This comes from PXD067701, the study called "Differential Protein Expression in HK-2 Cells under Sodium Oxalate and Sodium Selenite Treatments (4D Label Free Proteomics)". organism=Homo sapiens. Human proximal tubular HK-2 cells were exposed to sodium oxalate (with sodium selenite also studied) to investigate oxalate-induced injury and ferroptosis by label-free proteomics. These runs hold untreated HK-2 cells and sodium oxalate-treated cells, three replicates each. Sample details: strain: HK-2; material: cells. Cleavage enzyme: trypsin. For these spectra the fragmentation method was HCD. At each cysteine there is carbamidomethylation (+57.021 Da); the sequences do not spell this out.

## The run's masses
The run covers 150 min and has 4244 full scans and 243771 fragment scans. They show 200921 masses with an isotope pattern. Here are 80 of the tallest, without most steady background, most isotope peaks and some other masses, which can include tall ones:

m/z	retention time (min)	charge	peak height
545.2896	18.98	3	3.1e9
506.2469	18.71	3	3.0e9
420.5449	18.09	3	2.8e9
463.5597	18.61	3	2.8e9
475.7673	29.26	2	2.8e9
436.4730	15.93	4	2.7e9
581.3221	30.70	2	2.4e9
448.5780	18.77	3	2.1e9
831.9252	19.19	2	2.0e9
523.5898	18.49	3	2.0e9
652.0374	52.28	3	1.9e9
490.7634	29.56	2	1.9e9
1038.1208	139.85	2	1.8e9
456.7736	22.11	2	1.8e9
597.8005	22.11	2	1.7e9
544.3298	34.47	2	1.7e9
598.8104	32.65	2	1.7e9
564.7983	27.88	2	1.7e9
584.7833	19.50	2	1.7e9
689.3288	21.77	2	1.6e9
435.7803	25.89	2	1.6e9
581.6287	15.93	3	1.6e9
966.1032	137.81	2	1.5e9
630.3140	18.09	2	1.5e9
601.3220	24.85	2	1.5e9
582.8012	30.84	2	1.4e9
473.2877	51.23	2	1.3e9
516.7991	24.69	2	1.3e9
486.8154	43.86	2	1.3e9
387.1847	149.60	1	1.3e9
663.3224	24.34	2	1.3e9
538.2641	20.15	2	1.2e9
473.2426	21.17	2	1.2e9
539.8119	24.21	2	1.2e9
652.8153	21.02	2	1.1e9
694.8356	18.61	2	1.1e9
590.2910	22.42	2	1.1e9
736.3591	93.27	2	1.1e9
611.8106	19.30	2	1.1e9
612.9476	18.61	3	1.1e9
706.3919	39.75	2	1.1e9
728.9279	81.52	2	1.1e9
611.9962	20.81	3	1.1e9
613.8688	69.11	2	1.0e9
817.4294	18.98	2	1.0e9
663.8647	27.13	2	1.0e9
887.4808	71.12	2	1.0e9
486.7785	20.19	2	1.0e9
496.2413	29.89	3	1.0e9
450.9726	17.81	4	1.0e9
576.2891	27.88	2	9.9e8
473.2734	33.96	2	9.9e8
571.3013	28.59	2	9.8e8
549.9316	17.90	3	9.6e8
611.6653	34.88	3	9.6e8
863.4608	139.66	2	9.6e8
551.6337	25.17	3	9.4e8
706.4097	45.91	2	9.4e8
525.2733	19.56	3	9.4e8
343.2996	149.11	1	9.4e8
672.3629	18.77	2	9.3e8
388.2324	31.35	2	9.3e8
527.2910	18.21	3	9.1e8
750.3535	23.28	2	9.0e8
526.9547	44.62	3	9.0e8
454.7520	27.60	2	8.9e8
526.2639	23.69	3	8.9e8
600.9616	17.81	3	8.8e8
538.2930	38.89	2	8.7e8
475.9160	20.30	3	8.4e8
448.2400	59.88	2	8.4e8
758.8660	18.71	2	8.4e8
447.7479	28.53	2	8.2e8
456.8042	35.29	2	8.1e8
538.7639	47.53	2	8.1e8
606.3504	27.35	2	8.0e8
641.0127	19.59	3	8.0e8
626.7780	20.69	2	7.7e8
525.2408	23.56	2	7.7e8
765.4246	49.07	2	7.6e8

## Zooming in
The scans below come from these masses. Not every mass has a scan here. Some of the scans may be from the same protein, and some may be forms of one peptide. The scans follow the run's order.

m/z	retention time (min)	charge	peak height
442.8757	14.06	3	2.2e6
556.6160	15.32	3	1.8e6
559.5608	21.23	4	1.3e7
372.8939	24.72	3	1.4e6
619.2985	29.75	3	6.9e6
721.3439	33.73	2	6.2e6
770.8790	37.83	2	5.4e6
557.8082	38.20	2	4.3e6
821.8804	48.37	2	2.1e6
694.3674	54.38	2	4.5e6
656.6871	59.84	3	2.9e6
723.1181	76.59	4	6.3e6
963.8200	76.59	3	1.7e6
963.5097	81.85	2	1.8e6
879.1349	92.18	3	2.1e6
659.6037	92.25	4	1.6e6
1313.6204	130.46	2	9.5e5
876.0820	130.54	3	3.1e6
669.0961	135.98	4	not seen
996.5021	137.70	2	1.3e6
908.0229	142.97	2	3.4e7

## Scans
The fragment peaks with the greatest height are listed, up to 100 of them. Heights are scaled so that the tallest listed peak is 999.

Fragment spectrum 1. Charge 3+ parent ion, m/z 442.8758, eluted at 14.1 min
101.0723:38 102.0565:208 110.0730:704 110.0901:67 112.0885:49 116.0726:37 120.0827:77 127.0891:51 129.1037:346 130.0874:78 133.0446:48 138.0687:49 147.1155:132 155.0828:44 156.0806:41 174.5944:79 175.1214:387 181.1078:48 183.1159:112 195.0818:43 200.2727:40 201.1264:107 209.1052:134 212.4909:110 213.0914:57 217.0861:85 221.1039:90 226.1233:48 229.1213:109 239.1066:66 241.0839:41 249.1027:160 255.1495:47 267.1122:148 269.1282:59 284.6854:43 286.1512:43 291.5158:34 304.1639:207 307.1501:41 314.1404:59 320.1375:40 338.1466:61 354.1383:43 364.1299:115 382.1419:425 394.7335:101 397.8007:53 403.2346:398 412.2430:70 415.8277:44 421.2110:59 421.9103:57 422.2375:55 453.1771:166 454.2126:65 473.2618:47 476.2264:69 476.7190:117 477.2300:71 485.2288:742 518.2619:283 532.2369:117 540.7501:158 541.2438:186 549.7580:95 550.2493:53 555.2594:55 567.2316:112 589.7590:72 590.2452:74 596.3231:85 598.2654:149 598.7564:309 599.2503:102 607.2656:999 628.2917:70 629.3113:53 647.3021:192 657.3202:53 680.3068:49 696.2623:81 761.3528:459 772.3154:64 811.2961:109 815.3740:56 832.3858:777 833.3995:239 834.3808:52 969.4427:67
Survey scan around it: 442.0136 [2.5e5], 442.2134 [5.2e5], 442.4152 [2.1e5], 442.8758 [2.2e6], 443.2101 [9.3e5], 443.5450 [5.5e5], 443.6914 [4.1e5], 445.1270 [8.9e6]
Assignments:
| m/z | ion |
|---|---|
| 175.1214 | y1 +R |
| 304.1639 | y2 +E |
| 403.2346 | y3 +V |
| 518.2619 | y4 +D |
| 647.3021 | y5 +E |
| 761.3528 | y6 +N |
| 832.3858 | y7 +A |
| 969.4427 | y8 +H |
| 485.2288 | y8(2+) |
| 549.7580 | y9(2+) +E |
| 607.2656 | y10(2+) +D |
| 229.1213 | b2 +ID |
| 680.3068 | b6 |
| 286.1512 | y2-H2O |
| 815.3740 | y7-NH3 |
| 476.2264 | y8-H2O(2+) |
| 476.7190 | y8-NH3(2+) |
| 540.7501 | y9-H2O(2+) |
| 541.2438 | y9-NH3(2+) |
| 598.2654 | y10-H2O(2+) |
| 598.7564 | y10-NH3(2+) |
| 239.1066 | b4-H2O(2+) |
| 201.1264 | a2 |
| 209.1052 | HA internal |
| 249.1027 | EH-H2O internal |
| 267.1122 | EH internal |
| 320.1375 | EHA-H2O internal |
| 338.1466 | EHA internal |
| 364.1299 | DEH-H2O internal |
| 382.1419 | DEH internal |
| 453.1771 | DEHA internal |
| 102.0565 | imm(E) |
| 110.0730 | imm(H) |
| 112.0885 | imm(R-NH3) |
Rank 1: IDEHANEDVER
Assignment confidence: almost certain, 99%
Source protein: Ras-related protein Rab-10 (RAB10, P61026)

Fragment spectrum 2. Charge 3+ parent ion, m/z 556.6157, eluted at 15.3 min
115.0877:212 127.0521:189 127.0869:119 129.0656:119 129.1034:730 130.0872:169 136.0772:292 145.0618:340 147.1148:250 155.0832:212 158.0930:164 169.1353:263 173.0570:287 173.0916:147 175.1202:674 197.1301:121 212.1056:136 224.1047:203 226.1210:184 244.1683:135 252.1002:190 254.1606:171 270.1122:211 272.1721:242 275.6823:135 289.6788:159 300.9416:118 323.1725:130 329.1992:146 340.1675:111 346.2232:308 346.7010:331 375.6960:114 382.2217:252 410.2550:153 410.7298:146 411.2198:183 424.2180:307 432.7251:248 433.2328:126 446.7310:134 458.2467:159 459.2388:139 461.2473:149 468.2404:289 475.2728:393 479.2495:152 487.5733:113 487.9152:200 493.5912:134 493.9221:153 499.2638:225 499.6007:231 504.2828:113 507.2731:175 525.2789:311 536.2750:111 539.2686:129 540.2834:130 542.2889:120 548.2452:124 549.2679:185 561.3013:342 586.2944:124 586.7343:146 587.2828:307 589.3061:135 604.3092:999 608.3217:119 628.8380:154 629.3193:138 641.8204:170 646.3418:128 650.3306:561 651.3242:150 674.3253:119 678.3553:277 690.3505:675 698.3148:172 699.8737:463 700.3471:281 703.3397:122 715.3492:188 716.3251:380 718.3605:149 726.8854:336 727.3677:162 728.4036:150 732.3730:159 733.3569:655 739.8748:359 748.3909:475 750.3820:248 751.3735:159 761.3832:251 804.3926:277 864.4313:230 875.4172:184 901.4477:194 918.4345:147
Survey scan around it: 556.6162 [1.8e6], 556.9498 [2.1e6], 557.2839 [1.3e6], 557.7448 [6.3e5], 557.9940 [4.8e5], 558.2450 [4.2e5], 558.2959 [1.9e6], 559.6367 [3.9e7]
Assignments:
| m/z | ion |
|---|---|
| 175.1202 | y1 +R |
| 346.2232 | y2 +K[Carbamyl] |
| 475.2728 | y3 +E |
| 604.3092 | y4 +E |
| 733.3569 | y5 +E |
| 804.3926 | y6 +A |
| 918.4345 | y7 +N |
| 650.3306 | y10(2+) +RPQ |
| 699.8737 | y11(2+) +V |
| 748.3909 | y12(2+) +P |
| 499.2638 | y12(3+) |
| 173.0570 | b2 +DG |
| 270.1122 | b3 +P |
| 525.2789 | b5 +VR |
| 750.3820 | b7 +PQ |
| 375.6960 | b7(2+) |
| 864.4313 | b8 +N |
| 432.7251 | b8(2+) |
| 468.2404 | b9(2+) +A |
| 158.0930 | y1-NH3 |
| 329.1992 | y2-NH3 |
| 458.2467 | y3-NH3 |
| 586.2944 | y4-H2O |
| 587.2828 | y4-NH3 |
| 715.3492 | y5-H2O |
| 716.3251 | y5-NH3 |
| 641.8204 | y10-NH3(2+) |
| 739.8748 | y12-NH3(2+) |
| 252.1002 | b3-H2O |
| 507.2731 | b5-H2O |
| 732.3730 | b7-H2O |
| 424.2180 | b8-NH3(2+) |
| 459.2388 | b9-H2O(2+) |
| 145.0618 | a2 |
| 382.2217 | RPQ internal |
| 410.2550 | GPVR internal |
| 499.6007 | y12(3+) isotope |
Rank 1: DGPVRPQNAEEEK[Carbamyl]R
Assignment confidence: highly likely, 90%
Source protein: Zinc transporter SLC39A7 (SLC39A7, Q92504)

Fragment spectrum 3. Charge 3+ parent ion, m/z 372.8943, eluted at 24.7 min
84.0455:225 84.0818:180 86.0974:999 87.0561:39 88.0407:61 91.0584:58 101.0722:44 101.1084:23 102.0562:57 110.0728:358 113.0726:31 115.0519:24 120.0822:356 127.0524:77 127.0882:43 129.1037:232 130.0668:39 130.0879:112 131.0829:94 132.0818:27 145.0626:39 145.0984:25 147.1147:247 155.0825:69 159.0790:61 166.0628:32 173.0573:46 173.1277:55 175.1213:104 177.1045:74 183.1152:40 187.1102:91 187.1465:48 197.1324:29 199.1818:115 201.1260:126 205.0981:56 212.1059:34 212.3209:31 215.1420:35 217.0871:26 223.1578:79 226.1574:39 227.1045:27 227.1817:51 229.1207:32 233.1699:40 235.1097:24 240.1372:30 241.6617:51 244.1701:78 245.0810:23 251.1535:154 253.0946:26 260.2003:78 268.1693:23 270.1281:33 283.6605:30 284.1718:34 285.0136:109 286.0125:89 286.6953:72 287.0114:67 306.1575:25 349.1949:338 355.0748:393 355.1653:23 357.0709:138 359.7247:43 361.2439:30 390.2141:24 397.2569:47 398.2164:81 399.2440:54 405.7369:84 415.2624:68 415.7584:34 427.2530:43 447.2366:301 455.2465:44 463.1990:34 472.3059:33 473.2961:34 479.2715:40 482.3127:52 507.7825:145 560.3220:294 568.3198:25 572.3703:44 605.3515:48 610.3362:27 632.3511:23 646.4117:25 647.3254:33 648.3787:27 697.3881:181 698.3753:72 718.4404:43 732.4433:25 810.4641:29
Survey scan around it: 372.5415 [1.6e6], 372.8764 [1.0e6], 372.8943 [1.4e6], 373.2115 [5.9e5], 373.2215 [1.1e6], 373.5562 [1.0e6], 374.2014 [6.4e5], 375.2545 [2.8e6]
Assignments:
| m/z | ion |
|---|---|
| 147.1147 | y1 +K |
| 284.1718 | y2 +H |
| 397.2569 | y3 +L |
| 605.3515 | y5 +AH |
| 718.4404 | y6 +L |
| 359.7247 | y6(2+) |
| 173.0573 | b2 +GD |
| 129.1037 | y1-H2O |
| 130.0879 | y1-NH3 |
| 145.0626 | a2 |
| 84.0818 | imm(K-NH3) |
| 86.0974 | imm(L/I) |
| 88.0407 | imm(D) |
| 101.1084 | imm(K) |
| 110.0728 | imm(H) |
Rank 1: GDLILAHLHK
Assignment confidence: more likely than not, 65%
Source protein: mRNA export factor GLE1 (GLE1, Q53GS7), if the peptide is right

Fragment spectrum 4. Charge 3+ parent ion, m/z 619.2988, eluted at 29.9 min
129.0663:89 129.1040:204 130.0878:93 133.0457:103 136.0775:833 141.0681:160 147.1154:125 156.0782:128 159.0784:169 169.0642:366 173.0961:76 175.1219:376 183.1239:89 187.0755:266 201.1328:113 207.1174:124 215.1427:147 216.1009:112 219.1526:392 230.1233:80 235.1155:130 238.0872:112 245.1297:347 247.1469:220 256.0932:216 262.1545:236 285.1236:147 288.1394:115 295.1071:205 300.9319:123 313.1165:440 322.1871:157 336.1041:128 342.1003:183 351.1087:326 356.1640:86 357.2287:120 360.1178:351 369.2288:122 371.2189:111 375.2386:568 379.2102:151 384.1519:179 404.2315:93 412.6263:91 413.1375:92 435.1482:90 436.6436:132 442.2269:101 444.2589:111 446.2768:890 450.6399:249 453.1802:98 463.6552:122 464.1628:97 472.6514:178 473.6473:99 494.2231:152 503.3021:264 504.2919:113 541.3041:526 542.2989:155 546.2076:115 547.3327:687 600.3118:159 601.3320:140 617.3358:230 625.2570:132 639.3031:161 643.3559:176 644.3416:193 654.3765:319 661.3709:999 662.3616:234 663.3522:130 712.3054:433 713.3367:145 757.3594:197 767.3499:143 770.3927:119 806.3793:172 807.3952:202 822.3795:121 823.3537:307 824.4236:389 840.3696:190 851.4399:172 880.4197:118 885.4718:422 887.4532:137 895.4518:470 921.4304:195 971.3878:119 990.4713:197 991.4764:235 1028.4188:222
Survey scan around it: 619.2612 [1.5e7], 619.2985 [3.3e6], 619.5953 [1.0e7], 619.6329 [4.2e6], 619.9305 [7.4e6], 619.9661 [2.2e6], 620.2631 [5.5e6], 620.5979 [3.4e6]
Assignments:
| m/z | ion |
|---|---|
| 147.1154 | y1 +K |
| 494.2231 | y4 +DTM |
| 625.2570 | y5 +M |
| 712.3054 | y6 +S |
| 840.3696 | y7 +Q |
| 971.3878 | y8 +M |
| 1028.4188 | y9 +G |
| 442.2269 | b4 |
| 654.3765 | b6 +VI |
| 885.4718 | b9 +SSG |
| 129.1040 | y1-H2O |
| 130.0878 | y1-NH3 |
Rank 1: GRPMVISSGMQSMDTMK
Assignment confidence: highly likely, 90%
Source protein: N-acetylneuraminate-9-phosphate synthase (NANS, Q9NR45)

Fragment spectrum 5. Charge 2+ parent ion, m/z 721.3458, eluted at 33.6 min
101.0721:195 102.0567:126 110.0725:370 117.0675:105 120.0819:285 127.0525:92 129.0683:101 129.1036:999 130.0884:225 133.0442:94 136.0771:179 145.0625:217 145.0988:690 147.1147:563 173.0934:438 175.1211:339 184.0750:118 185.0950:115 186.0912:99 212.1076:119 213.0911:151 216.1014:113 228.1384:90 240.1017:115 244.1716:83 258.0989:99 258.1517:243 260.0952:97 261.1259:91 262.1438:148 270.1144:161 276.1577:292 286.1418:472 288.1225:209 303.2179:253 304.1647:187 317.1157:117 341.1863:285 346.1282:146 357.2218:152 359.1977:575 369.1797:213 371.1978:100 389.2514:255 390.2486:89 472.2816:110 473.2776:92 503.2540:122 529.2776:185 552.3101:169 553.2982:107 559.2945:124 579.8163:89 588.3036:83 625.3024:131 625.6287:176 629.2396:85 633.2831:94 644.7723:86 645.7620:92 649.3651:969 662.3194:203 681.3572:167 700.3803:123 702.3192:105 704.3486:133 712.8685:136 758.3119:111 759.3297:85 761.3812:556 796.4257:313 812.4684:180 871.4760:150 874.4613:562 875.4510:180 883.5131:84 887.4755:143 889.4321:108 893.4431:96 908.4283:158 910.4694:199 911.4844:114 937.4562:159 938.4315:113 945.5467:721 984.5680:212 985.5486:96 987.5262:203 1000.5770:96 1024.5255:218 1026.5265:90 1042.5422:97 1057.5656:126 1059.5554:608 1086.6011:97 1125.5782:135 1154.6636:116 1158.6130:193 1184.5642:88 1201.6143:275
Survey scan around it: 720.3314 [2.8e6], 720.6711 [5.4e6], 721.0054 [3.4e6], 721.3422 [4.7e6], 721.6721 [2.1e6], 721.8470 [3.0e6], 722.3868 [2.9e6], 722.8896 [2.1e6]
Assignments:
| m/z | ion |
|---|---|
| 147.1147 | y1 +K |
| 276.1577 | y2 +E |
| 552.3101 | y4 +YL |
| 649.3651 | y5 +P |
| 796.4257 | y6 +F |
| 910.4694 | y7 +N |
| 1024.5255 | y8 +N |
| 1125.5782 | y9 +T |
| 145.0625 | b2 +GS |
| 317.1157 | b4 +GD |
| 129.1036 | y1-H2O |
| 130.0884 | y1-NH3 |
| 258.1517 | y2-H2O |
| 893.4431 | y7-NH3 |
| 127.0525 | b2-H2O |
| 184.0750 | b3-H2O |
| 117.0675 | a2 |
| 503.2540 | PYLE internal |
| 102.0567 | imm(E) |
| 120.0819 | imm(F) |
| 136.0771 | imm(Y) |
Rank 1: GSGDTNNFPYLEK
Assignment confidence: almost certain, 99%
Source protein: N-acetylneuraminate-9-phosphate synthase (NANS, Q9NR45)

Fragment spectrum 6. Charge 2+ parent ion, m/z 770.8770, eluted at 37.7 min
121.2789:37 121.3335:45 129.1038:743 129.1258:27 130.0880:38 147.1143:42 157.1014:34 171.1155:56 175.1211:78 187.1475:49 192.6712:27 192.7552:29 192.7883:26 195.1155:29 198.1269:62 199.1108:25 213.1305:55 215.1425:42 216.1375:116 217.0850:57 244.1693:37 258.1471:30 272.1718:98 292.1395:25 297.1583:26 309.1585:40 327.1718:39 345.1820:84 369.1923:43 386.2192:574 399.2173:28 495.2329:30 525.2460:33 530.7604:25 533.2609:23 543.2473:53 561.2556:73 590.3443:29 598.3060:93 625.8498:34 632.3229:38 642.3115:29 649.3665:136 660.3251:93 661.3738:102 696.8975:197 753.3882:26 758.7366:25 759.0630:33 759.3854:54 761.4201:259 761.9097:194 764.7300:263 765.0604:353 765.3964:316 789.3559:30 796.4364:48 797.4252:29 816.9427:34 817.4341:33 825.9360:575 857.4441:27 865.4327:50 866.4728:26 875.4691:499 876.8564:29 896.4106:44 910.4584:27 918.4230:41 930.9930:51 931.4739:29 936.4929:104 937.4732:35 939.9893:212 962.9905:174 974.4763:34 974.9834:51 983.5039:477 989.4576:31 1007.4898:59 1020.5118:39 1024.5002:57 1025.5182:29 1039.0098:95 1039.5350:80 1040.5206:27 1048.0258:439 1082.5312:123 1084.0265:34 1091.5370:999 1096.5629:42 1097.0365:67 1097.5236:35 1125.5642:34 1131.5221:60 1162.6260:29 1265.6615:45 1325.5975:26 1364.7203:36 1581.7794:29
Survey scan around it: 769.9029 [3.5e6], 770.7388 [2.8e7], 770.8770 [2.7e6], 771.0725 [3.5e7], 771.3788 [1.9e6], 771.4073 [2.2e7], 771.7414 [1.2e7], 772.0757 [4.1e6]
Compared with scan 5, this peptide measures about 99.06 Da heavier. The peaks in common include that scan's y1, y5, y6, y7 and y9.
Assignments:
| m/z | ion |
|---|---|
| 147.1143 | y1 +K |
| 649.3665 | y5 |
| 796.4364 | y6 +F |
| 910.4584 | y7 +N |
| 1024.5002 | y8 +N |
| 1125.5642 | y9 +T |
| 157.1014 | b2 +VG |
| 989.4576 | b10 |
| 130.0880 | y1-NH3 |
| 258.1471 | y2-H2O |
| 632.3229 | y5-NH3 |
| 1007.4898 | y8-NH3 |
| 129.1038 | a2 |
| 216.1375 | a3 |
Rank 1: VGSGDTNNFPYLEK
Assignment confidence: highly likely, 90%
Source protein: N-acetylneuraminate-9-phosphate synthase (NANS, Q9NR45)
Probable co-eluting peptide: KSESEVEEAAAIIAQRPDNPR (3+), giving y1 175.1211, y2 272.1718, b3 345.1820, y3 386.2192, b5 561.2556, b6 660.3251, b11 1131.5221

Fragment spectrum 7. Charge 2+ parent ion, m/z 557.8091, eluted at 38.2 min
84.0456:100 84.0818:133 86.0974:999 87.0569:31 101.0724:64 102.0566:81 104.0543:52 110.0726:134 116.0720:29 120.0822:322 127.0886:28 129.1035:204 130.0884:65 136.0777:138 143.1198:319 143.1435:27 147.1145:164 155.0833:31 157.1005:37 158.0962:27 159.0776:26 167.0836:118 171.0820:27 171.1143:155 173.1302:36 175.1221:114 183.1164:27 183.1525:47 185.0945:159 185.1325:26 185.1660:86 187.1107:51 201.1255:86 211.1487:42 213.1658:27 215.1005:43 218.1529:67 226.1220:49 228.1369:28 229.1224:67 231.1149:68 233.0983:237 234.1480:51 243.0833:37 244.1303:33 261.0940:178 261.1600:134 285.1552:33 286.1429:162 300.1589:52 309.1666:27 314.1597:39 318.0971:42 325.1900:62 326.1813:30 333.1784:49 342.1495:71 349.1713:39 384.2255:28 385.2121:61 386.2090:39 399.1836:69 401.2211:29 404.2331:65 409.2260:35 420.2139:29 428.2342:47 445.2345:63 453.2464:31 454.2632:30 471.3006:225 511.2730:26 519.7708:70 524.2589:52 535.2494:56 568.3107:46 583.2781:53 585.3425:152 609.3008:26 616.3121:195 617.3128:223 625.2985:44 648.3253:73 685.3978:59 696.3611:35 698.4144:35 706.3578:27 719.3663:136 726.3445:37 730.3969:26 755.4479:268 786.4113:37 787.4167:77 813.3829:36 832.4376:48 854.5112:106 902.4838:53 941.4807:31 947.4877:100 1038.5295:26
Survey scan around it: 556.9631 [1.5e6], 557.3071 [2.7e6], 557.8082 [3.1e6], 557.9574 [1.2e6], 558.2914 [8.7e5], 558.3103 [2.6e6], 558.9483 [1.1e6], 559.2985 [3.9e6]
Assignments:
| m/z | ion |
|---|---|
| 147.1145 | y1 +K |
| 261.1600 | y2 +N |
| 471.3006 | y4 +PL |
| 585.3425 | y5 +N |
| 698.4144 | y6 +I |
| 755.4479 | y7 +G |
| 854.5112 | y8 +V |
| 261.0940 | b2 +EM |
| 129.1035 | y1-H2O |
| 130.0884 | y1-NH3 |
| 244.1303 | y2-NH3 |
| 454.2632 | y4-NH3 |
| 568.3107 | y5-NH3 |
| 243.0833 | b2-H2O |
| 342.1495 | b3-H2O |
| 102.0566 | a1 |
| 233.0983 | a2 |
| 325.1900 | INP internal |
| 384.2255 | VGIN internal |
| 84.0456 | imm(E-H2O) |
| 84.0818 | imm(K-NH3) |
| 86.0974 | imm(L/I) |
| 87.0569 | imm(N) |
| 104.0543 | imm(M) |
Rank 1: EMVGINPLNK
Assignment confidence: almost certain, 99%
Source protein: C-type lectin domain family 4 member E (CLEC4E, Q9ULY5)

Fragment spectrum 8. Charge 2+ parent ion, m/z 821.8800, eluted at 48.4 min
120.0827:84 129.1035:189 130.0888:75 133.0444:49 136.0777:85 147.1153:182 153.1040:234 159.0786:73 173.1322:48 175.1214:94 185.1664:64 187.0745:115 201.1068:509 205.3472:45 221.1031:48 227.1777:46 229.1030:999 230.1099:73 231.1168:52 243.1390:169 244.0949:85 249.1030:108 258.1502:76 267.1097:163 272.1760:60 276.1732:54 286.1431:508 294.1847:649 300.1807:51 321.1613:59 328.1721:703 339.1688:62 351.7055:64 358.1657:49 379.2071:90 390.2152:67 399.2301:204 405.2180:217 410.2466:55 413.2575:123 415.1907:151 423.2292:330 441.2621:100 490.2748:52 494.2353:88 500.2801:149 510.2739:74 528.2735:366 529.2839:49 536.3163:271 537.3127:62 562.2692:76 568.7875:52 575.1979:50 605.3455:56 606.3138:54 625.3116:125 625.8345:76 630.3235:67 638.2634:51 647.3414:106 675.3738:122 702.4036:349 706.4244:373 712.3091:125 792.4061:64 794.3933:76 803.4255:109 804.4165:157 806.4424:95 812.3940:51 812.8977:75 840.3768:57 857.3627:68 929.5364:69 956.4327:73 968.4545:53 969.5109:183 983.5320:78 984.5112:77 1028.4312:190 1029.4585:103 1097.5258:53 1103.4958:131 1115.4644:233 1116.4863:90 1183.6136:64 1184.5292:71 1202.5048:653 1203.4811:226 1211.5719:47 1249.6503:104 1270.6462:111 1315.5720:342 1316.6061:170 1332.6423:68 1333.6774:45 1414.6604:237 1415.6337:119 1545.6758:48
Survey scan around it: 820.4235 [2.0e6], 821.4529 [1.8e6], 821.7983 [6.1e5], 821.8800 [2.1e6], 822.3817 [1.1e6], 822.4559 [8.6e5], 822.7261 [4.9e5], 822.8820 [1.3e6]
Against scan 4, the neutral mass is about 213.13 Da lighter. Recurring here: that scan's y1, y4, y6, y7 and y9. Shifted by that mass: that scan's b4 to 229.1030 (b2 here).
Assignments:
| m/z | ion |
|---|---|
| 147.1153 | y1 +K |
| 379.2071 | y3 +TM |
| 494.2353 | y4 +D |
| 712.3091 | y6 +SM |
| 840.3768 | y7 +Q |
| 1028.4312 | y9 +GM |
| 1115.4644 | y10 +S |
| 1202.5048 | y11 +S |
| 1315.5720 | y12 +I |
| 1414.6604 | y13 +V |
| 1545.6758 | y14 +M |
| 229.1030 | b2 +PM |
| 328.1721 | b3 +V |
| 441.2621 | b4 +I |
| 129.1035 | y1-H2O |
| 130.0888 | y1-NH3 |
| 510.2739 | b5-H2O |
| 201.1068 | a2 |
| 300.1807 | a3 |
Rank 1: PMVISSGMQSMDTMK
Assignment confidence: almost certain, 99%
Source protein: N-acetylneuraminate-9-phosphate synthase (NANS, Q9NR45)

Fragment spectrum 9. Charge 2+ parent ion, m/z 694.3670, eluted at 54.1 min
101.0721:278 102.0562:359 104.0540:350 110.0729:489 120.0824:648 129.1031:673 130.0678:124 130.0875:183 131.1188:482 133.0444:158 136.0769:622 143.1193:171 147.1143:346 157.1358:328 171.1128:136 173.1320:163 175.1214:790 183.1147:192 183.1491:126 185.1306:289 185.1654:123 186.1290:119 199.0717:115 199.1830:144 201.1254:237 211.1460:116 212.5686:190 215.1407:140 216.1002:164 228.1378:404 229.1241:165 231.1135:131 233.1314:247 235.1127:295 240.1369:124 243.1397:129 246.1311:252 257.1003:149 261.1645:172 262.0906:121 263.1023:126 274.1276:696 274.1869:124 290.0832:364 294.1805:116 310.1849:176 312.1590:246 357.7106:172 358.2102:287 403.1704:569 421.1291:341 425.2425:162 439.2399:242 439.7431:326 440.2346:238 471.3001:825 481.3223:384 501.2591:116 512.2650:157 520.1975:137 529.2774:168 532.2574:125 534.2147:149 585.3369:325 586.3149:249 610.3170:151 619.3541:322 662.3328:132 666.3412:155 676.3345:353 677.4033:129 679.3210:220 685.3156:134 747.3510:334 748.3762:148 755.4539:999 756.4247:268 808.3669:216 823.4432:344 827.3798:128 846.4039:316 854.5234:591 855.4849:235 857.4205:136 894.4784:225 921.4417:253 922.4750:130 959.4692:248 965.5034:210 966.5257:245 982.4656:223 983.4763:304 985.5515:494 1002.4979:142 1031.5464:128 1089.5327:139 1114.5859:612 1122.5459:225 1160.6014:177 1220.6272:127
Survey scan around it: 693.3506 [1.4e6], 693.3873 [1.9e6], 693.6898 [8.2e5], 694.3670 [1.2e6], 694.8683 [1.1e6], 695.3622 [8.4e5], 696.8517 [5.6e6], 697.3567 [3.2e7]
Compared with scan 7, the neutral mass is about 273.12 Da heavier. The peaks in common include scan 7's y1, y2, y4, y5, y7 and y8. Shifted by that mass: scan 7's b2 to 534.2147 (b4 here).
Assignments:
| m/z | ion |
|---|---|
| 147.1143 | y1 +K |
| 261.1645 | y2 +N |
| 471.3001 | y4 +PL |
| 585.3369 | y5 +N |
| 755.4539 | y7 +GI |
| 854.5234 | y8 +V |
| 985.5515 | y9 +M |
| 1114.5859 | y10 +E |
| 274.1276 | b2 +IC |
| 403.1704 | b3 +E |
| 534.2147 | b4 +M |
| 129.1031 | y1-H2O |
| 130.0875 | y1-NH3 |
| 246.1311 | a2 |
| 421.1291 | CEM internal |
| 439.2399 | NPLN internal |
| 520.1975 | CEMV internal |
| 102.0562 | imm(E) |
| 104.0540 | imm(M) |
| 133.0444 | imm(C(cam)) |
Rank 1: ICEMVGINPLNK
Assignment confidence: almost certain, 99%
Source protein: C-type lectin domain family 4 member E (CLEC4E, Q9ULY5)

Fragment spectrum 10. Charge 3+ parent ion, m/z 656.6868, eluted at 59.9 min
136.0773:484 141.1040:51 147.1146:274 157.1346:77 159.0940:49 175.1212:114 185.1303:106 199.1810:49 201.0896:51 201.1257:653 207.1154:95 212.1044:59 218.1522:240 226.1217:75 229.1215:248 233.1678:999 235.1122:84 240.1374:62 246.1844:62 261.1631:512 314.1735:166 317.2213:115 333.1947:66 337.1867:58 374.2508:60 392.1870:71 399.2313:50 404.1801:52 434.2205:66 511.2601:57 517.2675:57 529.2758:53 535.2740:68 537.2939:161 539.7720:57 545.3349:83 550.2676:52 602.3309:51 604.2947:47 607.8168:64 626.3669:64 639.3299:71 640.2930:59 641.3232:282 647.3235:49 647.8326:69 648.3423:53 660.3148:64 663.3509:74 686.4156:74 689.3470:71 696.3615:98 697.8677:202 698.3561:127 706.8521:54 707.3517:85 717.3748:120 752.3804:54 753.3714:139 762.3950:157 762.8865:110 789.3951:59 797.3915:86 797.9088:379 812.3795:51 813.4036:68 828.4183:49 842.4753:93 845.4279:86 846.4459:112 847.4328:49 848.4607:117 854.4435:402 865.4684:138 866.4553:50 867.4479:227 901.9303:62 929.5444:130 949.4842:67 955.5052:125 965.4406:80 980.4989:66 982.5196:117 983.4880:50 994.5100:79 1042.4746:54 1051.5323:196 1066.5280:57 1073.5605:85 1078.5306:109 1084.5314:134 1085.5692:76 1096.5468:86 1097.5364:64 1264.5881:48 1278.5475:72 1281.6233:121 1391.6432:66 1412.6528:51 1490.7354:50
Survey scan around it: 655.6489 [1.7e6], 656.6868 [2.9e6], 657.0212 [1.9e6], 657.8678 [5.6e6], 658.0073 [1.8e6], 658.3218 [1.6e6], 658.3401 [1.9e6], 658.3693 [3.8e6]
Assignments:
| m/z | ion |
|---|---|
| 147.1146 | y1 +K |
| 218.1522 | y2 +A |
| 317.2213 | y3 +V |
| 545.3349 | y5 +LD |
| 717.3748 | y7 +GD |
| 845.4279 | y8 +Q |
| 982.5196 | y9 +H |
| 1096.5468 | y10 +N |
| 1281.6233 | y12 +GQ |
| 641.3232 | y12(2+) |
| 697.8677 | y13(2+) +I |
| 762.3950 | y14(2+) +E |
| 797.9088 | y15(2+) +A |
| 854.4435 | y16(2+) +I |
| 261.1631 | b2 +FI |
| 374.2508 | b3 +I |
| 201.1257 | y2-NH3 |
| 828.4183 | y8-NH3 |
| 1078.5306 | y10-H2O |
| 539.7720 | y10-H2O(2+) |
| 604.2947 | y11-NH3(2+) |
| 1264.5881 | y12-NH3 |
| 689.3470 | y13-NH3(2+) |
| 753.3714 | y14-H2O(2+) |
| 789.3951 | y15-NH3(2+) |
| 867.4479 | b16-NH3(2+) |
| 233.1678 | a2 |
| 157.1346 | IA-CO internal |
| 185.1303 | IA internal |
| 201.0896 | AE internal |
| 229.1215 | DL internal |
| 314.1735 | IAE internal |
| 399.2313 | LDVA internal |
Rank 1: FIIAEIGQNHQGDLDVAK
Assignment confidence: almost certain, 99%
Source protein: N-acetylneuraminate-9-phosphate synthase (NANS, Q9NR45)

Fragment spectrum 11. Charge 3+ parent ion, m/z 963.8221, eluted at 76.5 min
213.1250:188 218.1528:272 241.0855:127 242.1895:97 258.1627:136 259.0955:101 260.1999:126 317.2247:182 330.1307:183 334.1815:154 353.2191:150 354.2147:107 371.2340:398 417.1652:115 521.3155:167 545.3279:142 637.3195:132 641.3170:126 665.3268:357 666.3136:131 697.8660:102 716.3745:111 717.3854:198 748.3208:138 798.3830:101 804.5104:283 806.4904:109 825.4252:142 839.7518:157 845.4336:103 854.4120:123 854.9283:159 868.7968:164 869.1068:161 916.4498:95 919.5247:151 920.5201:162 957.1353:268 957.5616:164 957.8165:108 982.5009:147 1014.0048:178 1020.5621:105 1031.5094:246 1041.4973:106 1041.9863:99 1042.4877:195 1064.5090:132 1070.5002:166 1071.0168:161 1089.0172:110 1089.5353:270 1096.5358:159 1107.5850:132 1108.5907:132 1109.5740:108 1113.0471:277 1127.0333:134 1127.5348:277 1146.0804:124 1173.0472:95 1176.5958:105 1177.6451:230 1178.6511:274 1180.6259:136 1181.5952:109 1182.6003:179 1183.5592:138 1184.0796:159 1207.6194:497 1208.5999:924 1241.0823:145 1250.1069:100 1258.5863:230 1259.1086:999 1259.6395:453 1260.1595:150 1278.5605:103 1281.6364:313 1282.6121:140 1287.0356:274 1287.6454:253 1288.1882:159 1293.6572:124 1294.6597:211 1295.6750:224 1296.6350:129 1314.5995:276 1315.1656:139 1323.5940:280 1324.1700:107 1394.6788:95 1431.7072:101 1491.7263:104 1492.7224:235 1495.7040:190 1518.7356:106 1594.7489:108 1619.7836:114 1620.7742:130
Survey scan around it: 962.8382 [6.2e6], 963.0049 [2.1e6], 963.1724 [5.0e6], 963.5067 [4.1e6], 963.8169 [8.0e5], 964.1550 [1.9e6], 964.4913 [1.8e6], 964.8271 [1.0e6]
Compared with scan 10, the neutral mass is about 921.41 Da heavier. The peaks in common include scan 10's y5, y7, y8, y9, y10, y12, y12(2+) and y13(2+).
Assignments:
| m/z | ion |
|---|---|
| 218.1528 | y2 +AK |
| 317.2247 | y3 +V |
| 545.3279 | y5 +LD |
| 717.3854 | y7 +GD |
| 845.4336 | y8 +Q |
| 982.5009 | y9 +H |
| 1096.5358 | y10 +N |
| 1281.6364 | y12 +GQ |
| 641.3170 | y12(2+) |
| 1394.6788 | y13 +I |
| 697.8660 | y13(2+) |
| 1064.5090 | y19(2+) |
| 1113.0471 | y20(2+) +P |
| 1181.5952 | y21(2+) +H |
| 665.3268 | b6 |
| 1495.7040 | b13 |
| 1173.0472 | b21(2+) |
| 1293.6572 | y24-H2O(2+) |
| 1014.0048 | b18-H2O(2+) |
| 258.1627 | a2 |
| 637.3195 | a6 |
| 957.8165 | precursor-H2O(3+) |
Rank 1: WVGGQHPCFIIAEIGQNHQGDLDVAK
Assignment confidence: highly likely, 90%
Source protein: N-acetylneuraminate-9-phosphate synthase (NANS, Q9NR45)

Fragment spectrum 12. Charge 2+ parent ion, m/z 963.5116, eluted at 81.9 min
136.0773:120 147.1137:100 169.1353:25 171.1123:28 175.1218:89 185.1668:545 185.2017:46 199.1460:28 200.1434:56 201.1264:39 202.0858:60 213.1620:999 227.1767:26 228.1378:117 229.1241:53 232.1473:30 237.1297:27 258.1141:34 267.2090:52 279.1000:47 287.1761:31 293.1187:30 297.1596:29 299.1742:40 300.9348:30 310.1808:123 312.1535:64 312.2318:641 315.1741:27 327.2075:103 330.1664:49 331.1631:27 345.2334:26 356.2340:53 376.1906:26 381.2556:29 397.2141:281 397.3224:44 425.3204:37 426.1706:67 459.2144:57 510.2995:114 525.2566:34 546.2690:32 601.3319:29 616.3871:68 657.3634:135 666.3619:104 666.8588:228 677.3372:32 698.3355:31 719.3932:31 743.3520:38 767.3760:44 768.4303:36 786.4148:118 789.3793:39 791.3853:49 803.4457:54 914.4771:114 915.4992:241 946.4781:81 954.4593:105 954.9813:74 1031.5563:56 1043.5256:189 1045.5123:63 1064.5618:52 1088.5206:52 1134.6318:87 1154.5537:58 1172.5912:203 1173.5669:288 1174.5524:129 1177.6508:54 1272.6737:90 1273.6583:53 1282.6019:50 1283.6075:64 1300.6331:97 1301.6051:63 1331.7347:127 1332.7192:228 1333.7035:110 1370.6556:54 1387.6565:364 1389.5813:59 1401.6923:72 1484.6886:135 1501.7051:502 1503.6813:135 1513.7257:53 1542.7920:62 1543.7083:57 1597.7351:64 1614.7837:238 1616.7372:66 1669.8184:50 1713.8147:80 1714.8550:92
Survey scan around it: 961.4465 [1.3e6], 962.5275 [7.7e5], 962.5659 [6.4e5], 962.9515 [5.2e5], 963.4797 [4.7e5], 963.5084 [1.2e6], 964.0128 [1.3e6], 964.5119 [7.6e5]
Assignments:
| m/z | ion |
|---|---|
| 147.1137 | y1 +K |
| 310.1808 | y2 +Y |
| 397.2141 | y3 +S |
| 510.2995 | y4 +L |
| 657.3634 | y5 +F |
| 786.4148 | y6 +E |
| 914.4771 | y7 +Q |
| 1043.5256 | y8 +E |
| 1300.6331 | y10 +QE |
| 1387.6565 | y11 +S |
| 1501.7051 | y12 +N |
| 1614.7837 | y13 +I |
| 213.1620 | b2 +LV |
| 312.2318 | b3 +V |
| 425.3204 | b4 +I |
| 1154.5537 | y9-H2O |
| 1282.6019 | y10-H2O |
| 1283.6075 | y10-NH3 |
| 1484.6886 | y12-NH3 |
| 185.1668 | a2 |
| 397.3224 | a4 |
| 954.9813 | precursor-NH3(2+) |
| 199.1460 | VV internal |
| 200.1434 | IN-CO internal |
| 201.1264 | LS internal |
| 202.0858 | NS internal |
| 228.1378 | IN internal |
| 258.1141 | QE internal |
| 327.2075 | VIN internal |
| 136.0773 | imm(Y) |
Rank 1: LVVINSQEEQEFLSYK
Assignment confidence: almost certain, 99%
Source protein: C-type lectin domain family 4 member E (CLEC4E, Q9ULY5)

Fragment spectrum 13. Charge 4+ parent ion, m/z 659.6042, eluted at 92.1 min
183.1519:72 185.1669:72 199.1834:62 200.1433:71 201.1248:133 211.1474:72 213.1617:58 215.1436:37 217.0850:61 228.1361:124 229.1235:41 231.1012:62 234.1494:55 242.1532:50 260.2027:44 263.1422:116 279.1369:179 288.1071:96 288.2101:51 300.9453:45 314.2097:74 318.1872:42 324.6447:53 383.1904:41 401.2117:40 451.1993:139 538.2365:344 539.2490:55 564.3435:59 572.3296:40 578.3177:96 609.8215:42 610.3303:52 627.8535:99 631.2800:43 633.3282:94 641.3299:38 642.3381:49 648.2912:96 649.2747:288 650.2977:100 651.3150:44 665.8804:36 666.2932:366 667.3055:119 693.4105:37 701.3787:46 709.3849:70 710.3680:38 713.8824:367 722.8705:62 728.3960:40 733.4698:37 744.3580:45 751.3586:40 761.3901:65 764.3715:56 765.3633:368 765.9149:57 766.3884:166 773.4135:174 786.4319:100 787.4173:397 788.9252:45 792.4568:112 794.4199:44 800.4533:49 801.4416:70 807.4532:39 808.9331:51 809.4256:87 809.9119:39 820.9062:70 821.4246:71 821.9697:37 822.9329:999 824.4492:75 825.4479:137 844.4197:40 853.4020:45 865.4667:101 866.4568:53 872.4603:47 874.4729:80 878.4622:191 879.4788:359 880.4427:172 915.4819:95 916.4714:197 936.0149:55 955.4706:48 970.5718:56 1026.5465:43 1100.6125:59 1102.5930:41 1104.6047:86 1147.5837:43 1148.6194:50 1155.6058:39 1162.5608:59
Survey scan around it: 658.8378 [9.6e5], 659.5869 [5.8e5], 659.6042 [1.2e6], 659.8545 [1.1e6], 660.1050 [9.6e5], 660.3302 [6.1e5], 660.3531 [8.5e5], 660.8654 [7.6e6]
Assignments:
| m/z | ion |
|---|---|
| 234.1494 | y2 +SK |
| 451.1993 | y4 +GC |
| 538.2365 | y5 +S |
| 666.2932 | y6 +Q |
| 765.3633 | y7 +V |
| 383.1904 | y7(2+) |
| 878.4622 | y8 +L |
| 201.1248 | b2 +TV |
| 314.2097 | b3 +L |
| 564.3435 | b5 +LH |
| 693.4105 | b6 +E |
| 792.4568 | b7 +V |
| 1155.6058 | b10 +PHE |
| 578.3177 | b10(2+) |
| 627.8535 | b11(2+) +V |
| 713.8824 | b13(2+) +GD |
| 787.4173 | b14(2+) +F |
| 822.9329 | b15(2+) +A |
| 879.4788 | b16(2+) +I |
| 936.0149 | b17(2+) +L |
| 648.2912 | y6-H2O |
| 649.2747 | y6-NH3 |
| 324.6447 | y6-H2O(2+) |
| 185.1669 | VL-CO internal |
| 200.1433 | VQ-CO internal |
| 213.1617 | VL internal |
| 228.1361 | VQ internal |
Rank 1: TVLLHEVPHEVGDFAILVQSGCSK
Assignment confidence: almost certain, 99%
Source protein: Zinc transporter SLC39A7 (SLC39A7, Q92504)

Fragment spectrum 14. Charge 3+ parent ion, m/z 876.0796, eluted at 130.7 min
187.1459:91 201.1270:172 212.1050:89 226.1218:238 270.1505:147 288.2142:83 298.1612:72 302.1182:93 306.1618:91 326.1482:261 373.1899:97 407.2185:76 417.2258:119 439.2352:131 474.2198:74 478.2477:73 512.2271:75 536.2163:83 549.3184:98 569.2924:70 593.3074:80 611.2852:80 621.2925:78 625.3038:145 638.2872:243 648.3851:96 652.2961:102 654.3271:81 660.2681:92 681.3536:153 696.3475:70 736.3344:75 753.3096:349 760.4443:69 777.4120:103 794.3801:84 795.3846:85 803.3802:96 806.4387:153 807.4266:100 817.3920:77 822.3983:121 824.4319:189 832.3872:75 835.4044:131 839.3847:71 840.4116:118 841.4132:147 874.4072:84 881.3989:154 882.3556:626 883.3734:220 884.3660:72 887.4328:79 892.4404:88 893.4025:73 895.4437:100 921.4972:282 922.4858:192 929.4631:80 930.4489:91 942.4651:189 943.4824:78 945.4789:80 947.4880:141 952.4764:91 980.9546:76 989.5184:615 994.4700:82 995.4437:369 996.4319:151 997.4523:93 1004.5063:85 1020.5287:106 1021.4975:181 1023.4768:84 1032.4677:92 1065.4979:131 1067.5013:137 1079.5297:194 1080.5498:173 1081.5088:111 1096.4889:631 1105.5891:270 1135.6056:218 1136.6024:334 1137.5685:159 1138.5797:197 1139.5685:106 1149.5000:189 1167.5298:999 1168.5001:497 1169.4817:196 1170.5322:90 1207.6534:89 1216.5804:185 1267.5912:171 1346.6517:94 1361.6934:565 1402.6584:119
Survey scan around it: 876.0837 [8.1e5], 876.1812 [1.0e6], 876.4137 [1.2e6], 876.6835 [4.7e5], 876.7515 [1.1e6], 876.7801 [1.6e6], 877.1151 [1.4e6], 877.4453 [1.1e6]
Assignments:
| m/z | ion |
|---|---|
| 306.1618 | y2 +MR |
| 407.2185 | y3 +T |
| 478.2477 | y4 +A |
| 638.2872 | y5 +C |
| 753.3096 | y6 +D |
| 882.3556 | y7 +E |
| 995.4437 | y8 +L |
| 1096.4889 | y9 +T |
| 1167.5298 | y10 +A |
| 803.3802 | y14(2+) |
| 201.1270 | b2 +SL |
| 736.3344 | b6 |
| 835.4044 | b7 +V |
| 892.4404 | b8 +G |
| 1149.5000 | y10-H2O |
| 794.3801 | y14-H2O(2+) |
| 994.4700 | y18-H2O(2+) |
| 270.1505 | b3-H2O |
| 417.2258 | b4-H2O |
| 817.3920 | b7-H2O |
| 874.4072 | b8-H2O |
| 326.1482 | PNN internal |
| 439.2352 | PNNI internal |
| 536.2163 | SFWD internal |
Rank 1: SLSFWDVGEPNNIATLEDCATMR
Assignment confidence: almost certain, 99%
Source protein: C-type lectin domain family 4 member E (CLEC4E, Q9ULY5)

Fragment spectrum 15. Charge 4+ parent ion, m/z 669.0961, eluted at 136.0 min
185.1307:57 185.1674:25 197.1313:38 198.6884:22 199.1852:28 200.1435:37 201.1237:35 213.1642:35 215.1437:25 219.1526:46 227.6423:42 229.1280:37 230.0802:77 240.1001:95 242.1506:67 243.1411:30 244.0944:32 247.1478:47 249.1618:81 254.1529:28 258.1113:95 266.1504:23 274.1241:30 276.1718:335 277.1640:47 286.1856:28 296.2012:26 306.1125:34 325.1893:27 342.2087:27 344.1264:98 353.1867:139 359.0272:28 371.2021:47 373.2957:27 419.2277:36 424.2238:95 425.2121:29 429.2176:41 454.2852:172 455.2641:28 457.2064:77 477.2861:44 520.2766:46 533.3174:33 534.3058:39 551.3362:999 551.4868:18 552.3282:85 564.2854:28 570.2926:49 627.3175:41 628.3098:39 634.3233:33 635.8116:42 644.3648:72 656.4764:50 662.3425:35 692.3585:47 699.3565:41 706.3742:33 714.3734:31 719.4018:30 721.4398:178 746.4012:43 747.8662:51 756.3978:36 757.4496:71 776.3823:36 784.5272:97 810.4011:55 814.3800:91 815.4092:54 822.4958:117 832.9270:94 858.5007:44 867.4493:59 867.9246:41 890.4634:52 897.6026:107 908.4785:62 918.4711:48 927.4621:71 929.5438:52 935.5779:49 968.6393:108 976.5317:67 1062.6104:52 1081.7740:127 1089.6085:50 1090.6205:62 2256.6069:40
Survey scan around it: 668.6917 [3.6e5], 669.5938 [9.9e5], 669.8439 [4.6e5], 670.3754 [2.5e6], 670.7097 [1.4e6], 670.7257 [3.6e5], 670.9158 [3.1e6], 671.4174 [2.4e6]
Assignments:
| m/z | ion |
|---|---|
| 628.3098 | y5 |
| 699.3565 | y6 +A |
| 814.3800 | y7 +D |
| 927.4621 | y8 +L |
| 635.8116 | y11(2+) +SQQ |
| 692.3585 | y12(2+) +L |
| 756.3978 | y13(2+) +Q |
| 185.1307 | b2 +AL |
| 419.2277 | b4 +YA |
| 918.4711 | b8 |
| 747.8662 | y13-NH3(2+) |
Rank 1: ALYALQEEMLQLSQQLDASEQHK
Assignment confidence: highly likely, 90%
Source protein: mRNA export factor GLE1 (GLE1, Q53GS7)

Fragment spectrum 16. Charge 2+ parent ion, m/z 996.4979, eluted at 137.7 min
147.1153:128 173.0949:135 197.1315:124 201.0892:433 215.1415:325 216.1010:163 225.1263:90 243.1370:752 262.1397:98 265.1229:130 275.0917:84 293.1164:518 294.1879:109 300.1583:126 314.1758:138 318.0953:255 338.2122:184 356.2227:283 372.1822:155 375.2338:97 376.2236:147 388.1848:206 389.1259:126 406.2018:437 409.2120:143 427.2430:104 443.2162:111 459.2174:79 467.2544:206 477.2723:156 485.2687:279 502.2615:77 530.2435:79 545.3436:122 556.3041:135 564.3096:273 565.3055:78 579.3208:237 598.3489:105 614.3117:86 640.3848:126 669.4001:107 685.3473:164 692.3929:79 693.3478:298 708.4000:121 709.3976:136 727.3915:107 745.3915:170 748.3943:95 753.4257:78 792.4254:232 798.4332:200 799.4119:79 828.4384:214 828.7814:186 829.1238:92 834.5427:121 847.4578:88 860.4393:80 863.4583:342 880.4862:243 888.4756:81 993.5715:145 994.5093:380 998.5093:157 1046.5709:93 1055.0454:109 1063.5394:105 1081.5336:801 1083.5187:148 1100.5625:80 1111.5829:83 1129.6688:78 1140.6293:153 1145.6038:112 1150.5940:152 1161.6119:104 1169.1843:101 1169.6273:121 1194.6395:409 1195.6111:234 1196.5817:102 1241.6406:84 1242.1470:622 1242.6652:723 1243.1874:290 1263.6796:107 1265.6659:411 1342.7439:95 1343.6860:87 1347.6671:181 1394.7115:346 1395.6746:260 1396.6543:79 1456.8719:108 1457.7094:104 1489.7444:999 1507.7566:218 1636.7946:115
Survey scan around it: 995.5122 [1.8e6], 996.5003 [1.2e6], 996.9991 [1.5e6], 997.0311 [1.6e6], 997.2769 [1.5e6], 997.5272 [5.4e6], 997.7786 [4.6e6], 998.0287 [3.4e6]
Assignments:
| m/z | ion |
|---|---|
| 147.1153 | y1 +K |
| 294.1879 | y2 +F |
| 409.2120 | y3 +D |
| 579.3208 | y5 +GI |
| 692.3929 | y6 +I |
| 880.4862 | y8 +ST |
| 993.5715 | y9 +I |
| 1140.6293 | y10 +F |
| 1342.7439 | y12 +TT |
| 318.0953 | b3 +SDD |
| 389.1259 | b4 +A |
| 863.4583 | y8-NH3 |
| 1395.6746 | b13-H2O |
| 1396.6543 | b13-NH3 |
Rank 1: SDDAFNTTFISTIGIDFK
Assignment confidence: highly likely, 90%
Source protein: Ras-related protein Rab-10 (RAB10, P61026)

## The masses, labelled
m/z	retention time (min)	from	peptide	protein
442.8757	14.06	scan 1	IDEHANEDVER	RAB10
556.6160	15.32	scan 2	DGPVRPQNAEEEK[Carbamyl]R	SLC39A7
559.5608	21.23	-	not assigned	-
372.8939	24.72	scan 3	GDLILAHLHK (uncertain)	GLE1, if the peptide is right
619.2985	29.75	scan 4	GRPMVISSGMQSMDTMK	NANS
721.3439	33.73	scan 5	GSGDTNNFPYLEK	NANS
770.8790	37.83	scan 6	VGSGDTNNFPYLEK	NANS
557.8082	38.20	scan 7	EMVGINPLNK	CLEC4E
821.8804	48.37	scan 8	PMVISSGMQSMDTMK	NANS
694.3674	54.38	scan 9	ICEMVGINPLNK	CLEC4E
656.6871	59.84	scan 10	FIIAEIGQNHQGDLDVAK	NANS
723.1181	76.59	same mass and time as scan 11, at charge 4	WVGGQHPCFIIAEIGQNHQGDLDVAK	NANS
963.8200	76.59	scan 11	WVGGQHPCFIIAEIGQNHQGDLDVAK	NANS
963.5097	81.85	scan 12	LVVINSQEEQEFLSYK	CLEC4E
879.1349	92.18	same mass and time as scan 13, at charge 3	TVLLHEVPHEVGDFAILVQSGCSK	SLC39A7
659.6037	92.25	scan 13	TVLLHEVPHEVGDFAILVQSGCSK	SLC39A7
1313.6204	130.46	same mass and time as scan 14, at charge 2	SLSFWDVGEPNNIATLEDCATMR	CLEC4E
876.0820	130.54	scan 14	SLSFWDVGEPNNIATLEDCATMR	CLEC4E
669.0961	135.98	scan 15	ALYALQEEMLQLSQQLDASEQHK	GLE1
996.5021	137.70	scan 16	SDDAFNTTFISTIGIDFK	RAB10
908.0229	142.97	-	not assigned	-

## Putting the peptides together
- Scans 1 and 16: 2 peptides of Ras-related protein Rab-10 (RAB10, P61026). These scans cover residues 30-47 and 107-117 of its 200 residues.
- Scans 2 and 13: 2 peptides of Zinc transporter SLC39A7 (SLC39A7, Q92504). These scans cover residues 298-311 and 354-377 of its 469 residues.
- Scans 4, 5, 6, 8, 10 and 11: 6 peptides of N-acetylneuraminate-9-phosphate synthase (NANS, Q9NR45). These scans cover residues 12-37, 132-145 and 150-166 of its 359 residues.
- Scans 7, 9, 12 and 14: 4 peptides of C-type lectin domain family 4 member E (CLEC4E, Q9ULY5). These scans cover residues 115-130, 161-183 and 204-215 of its 219 residues.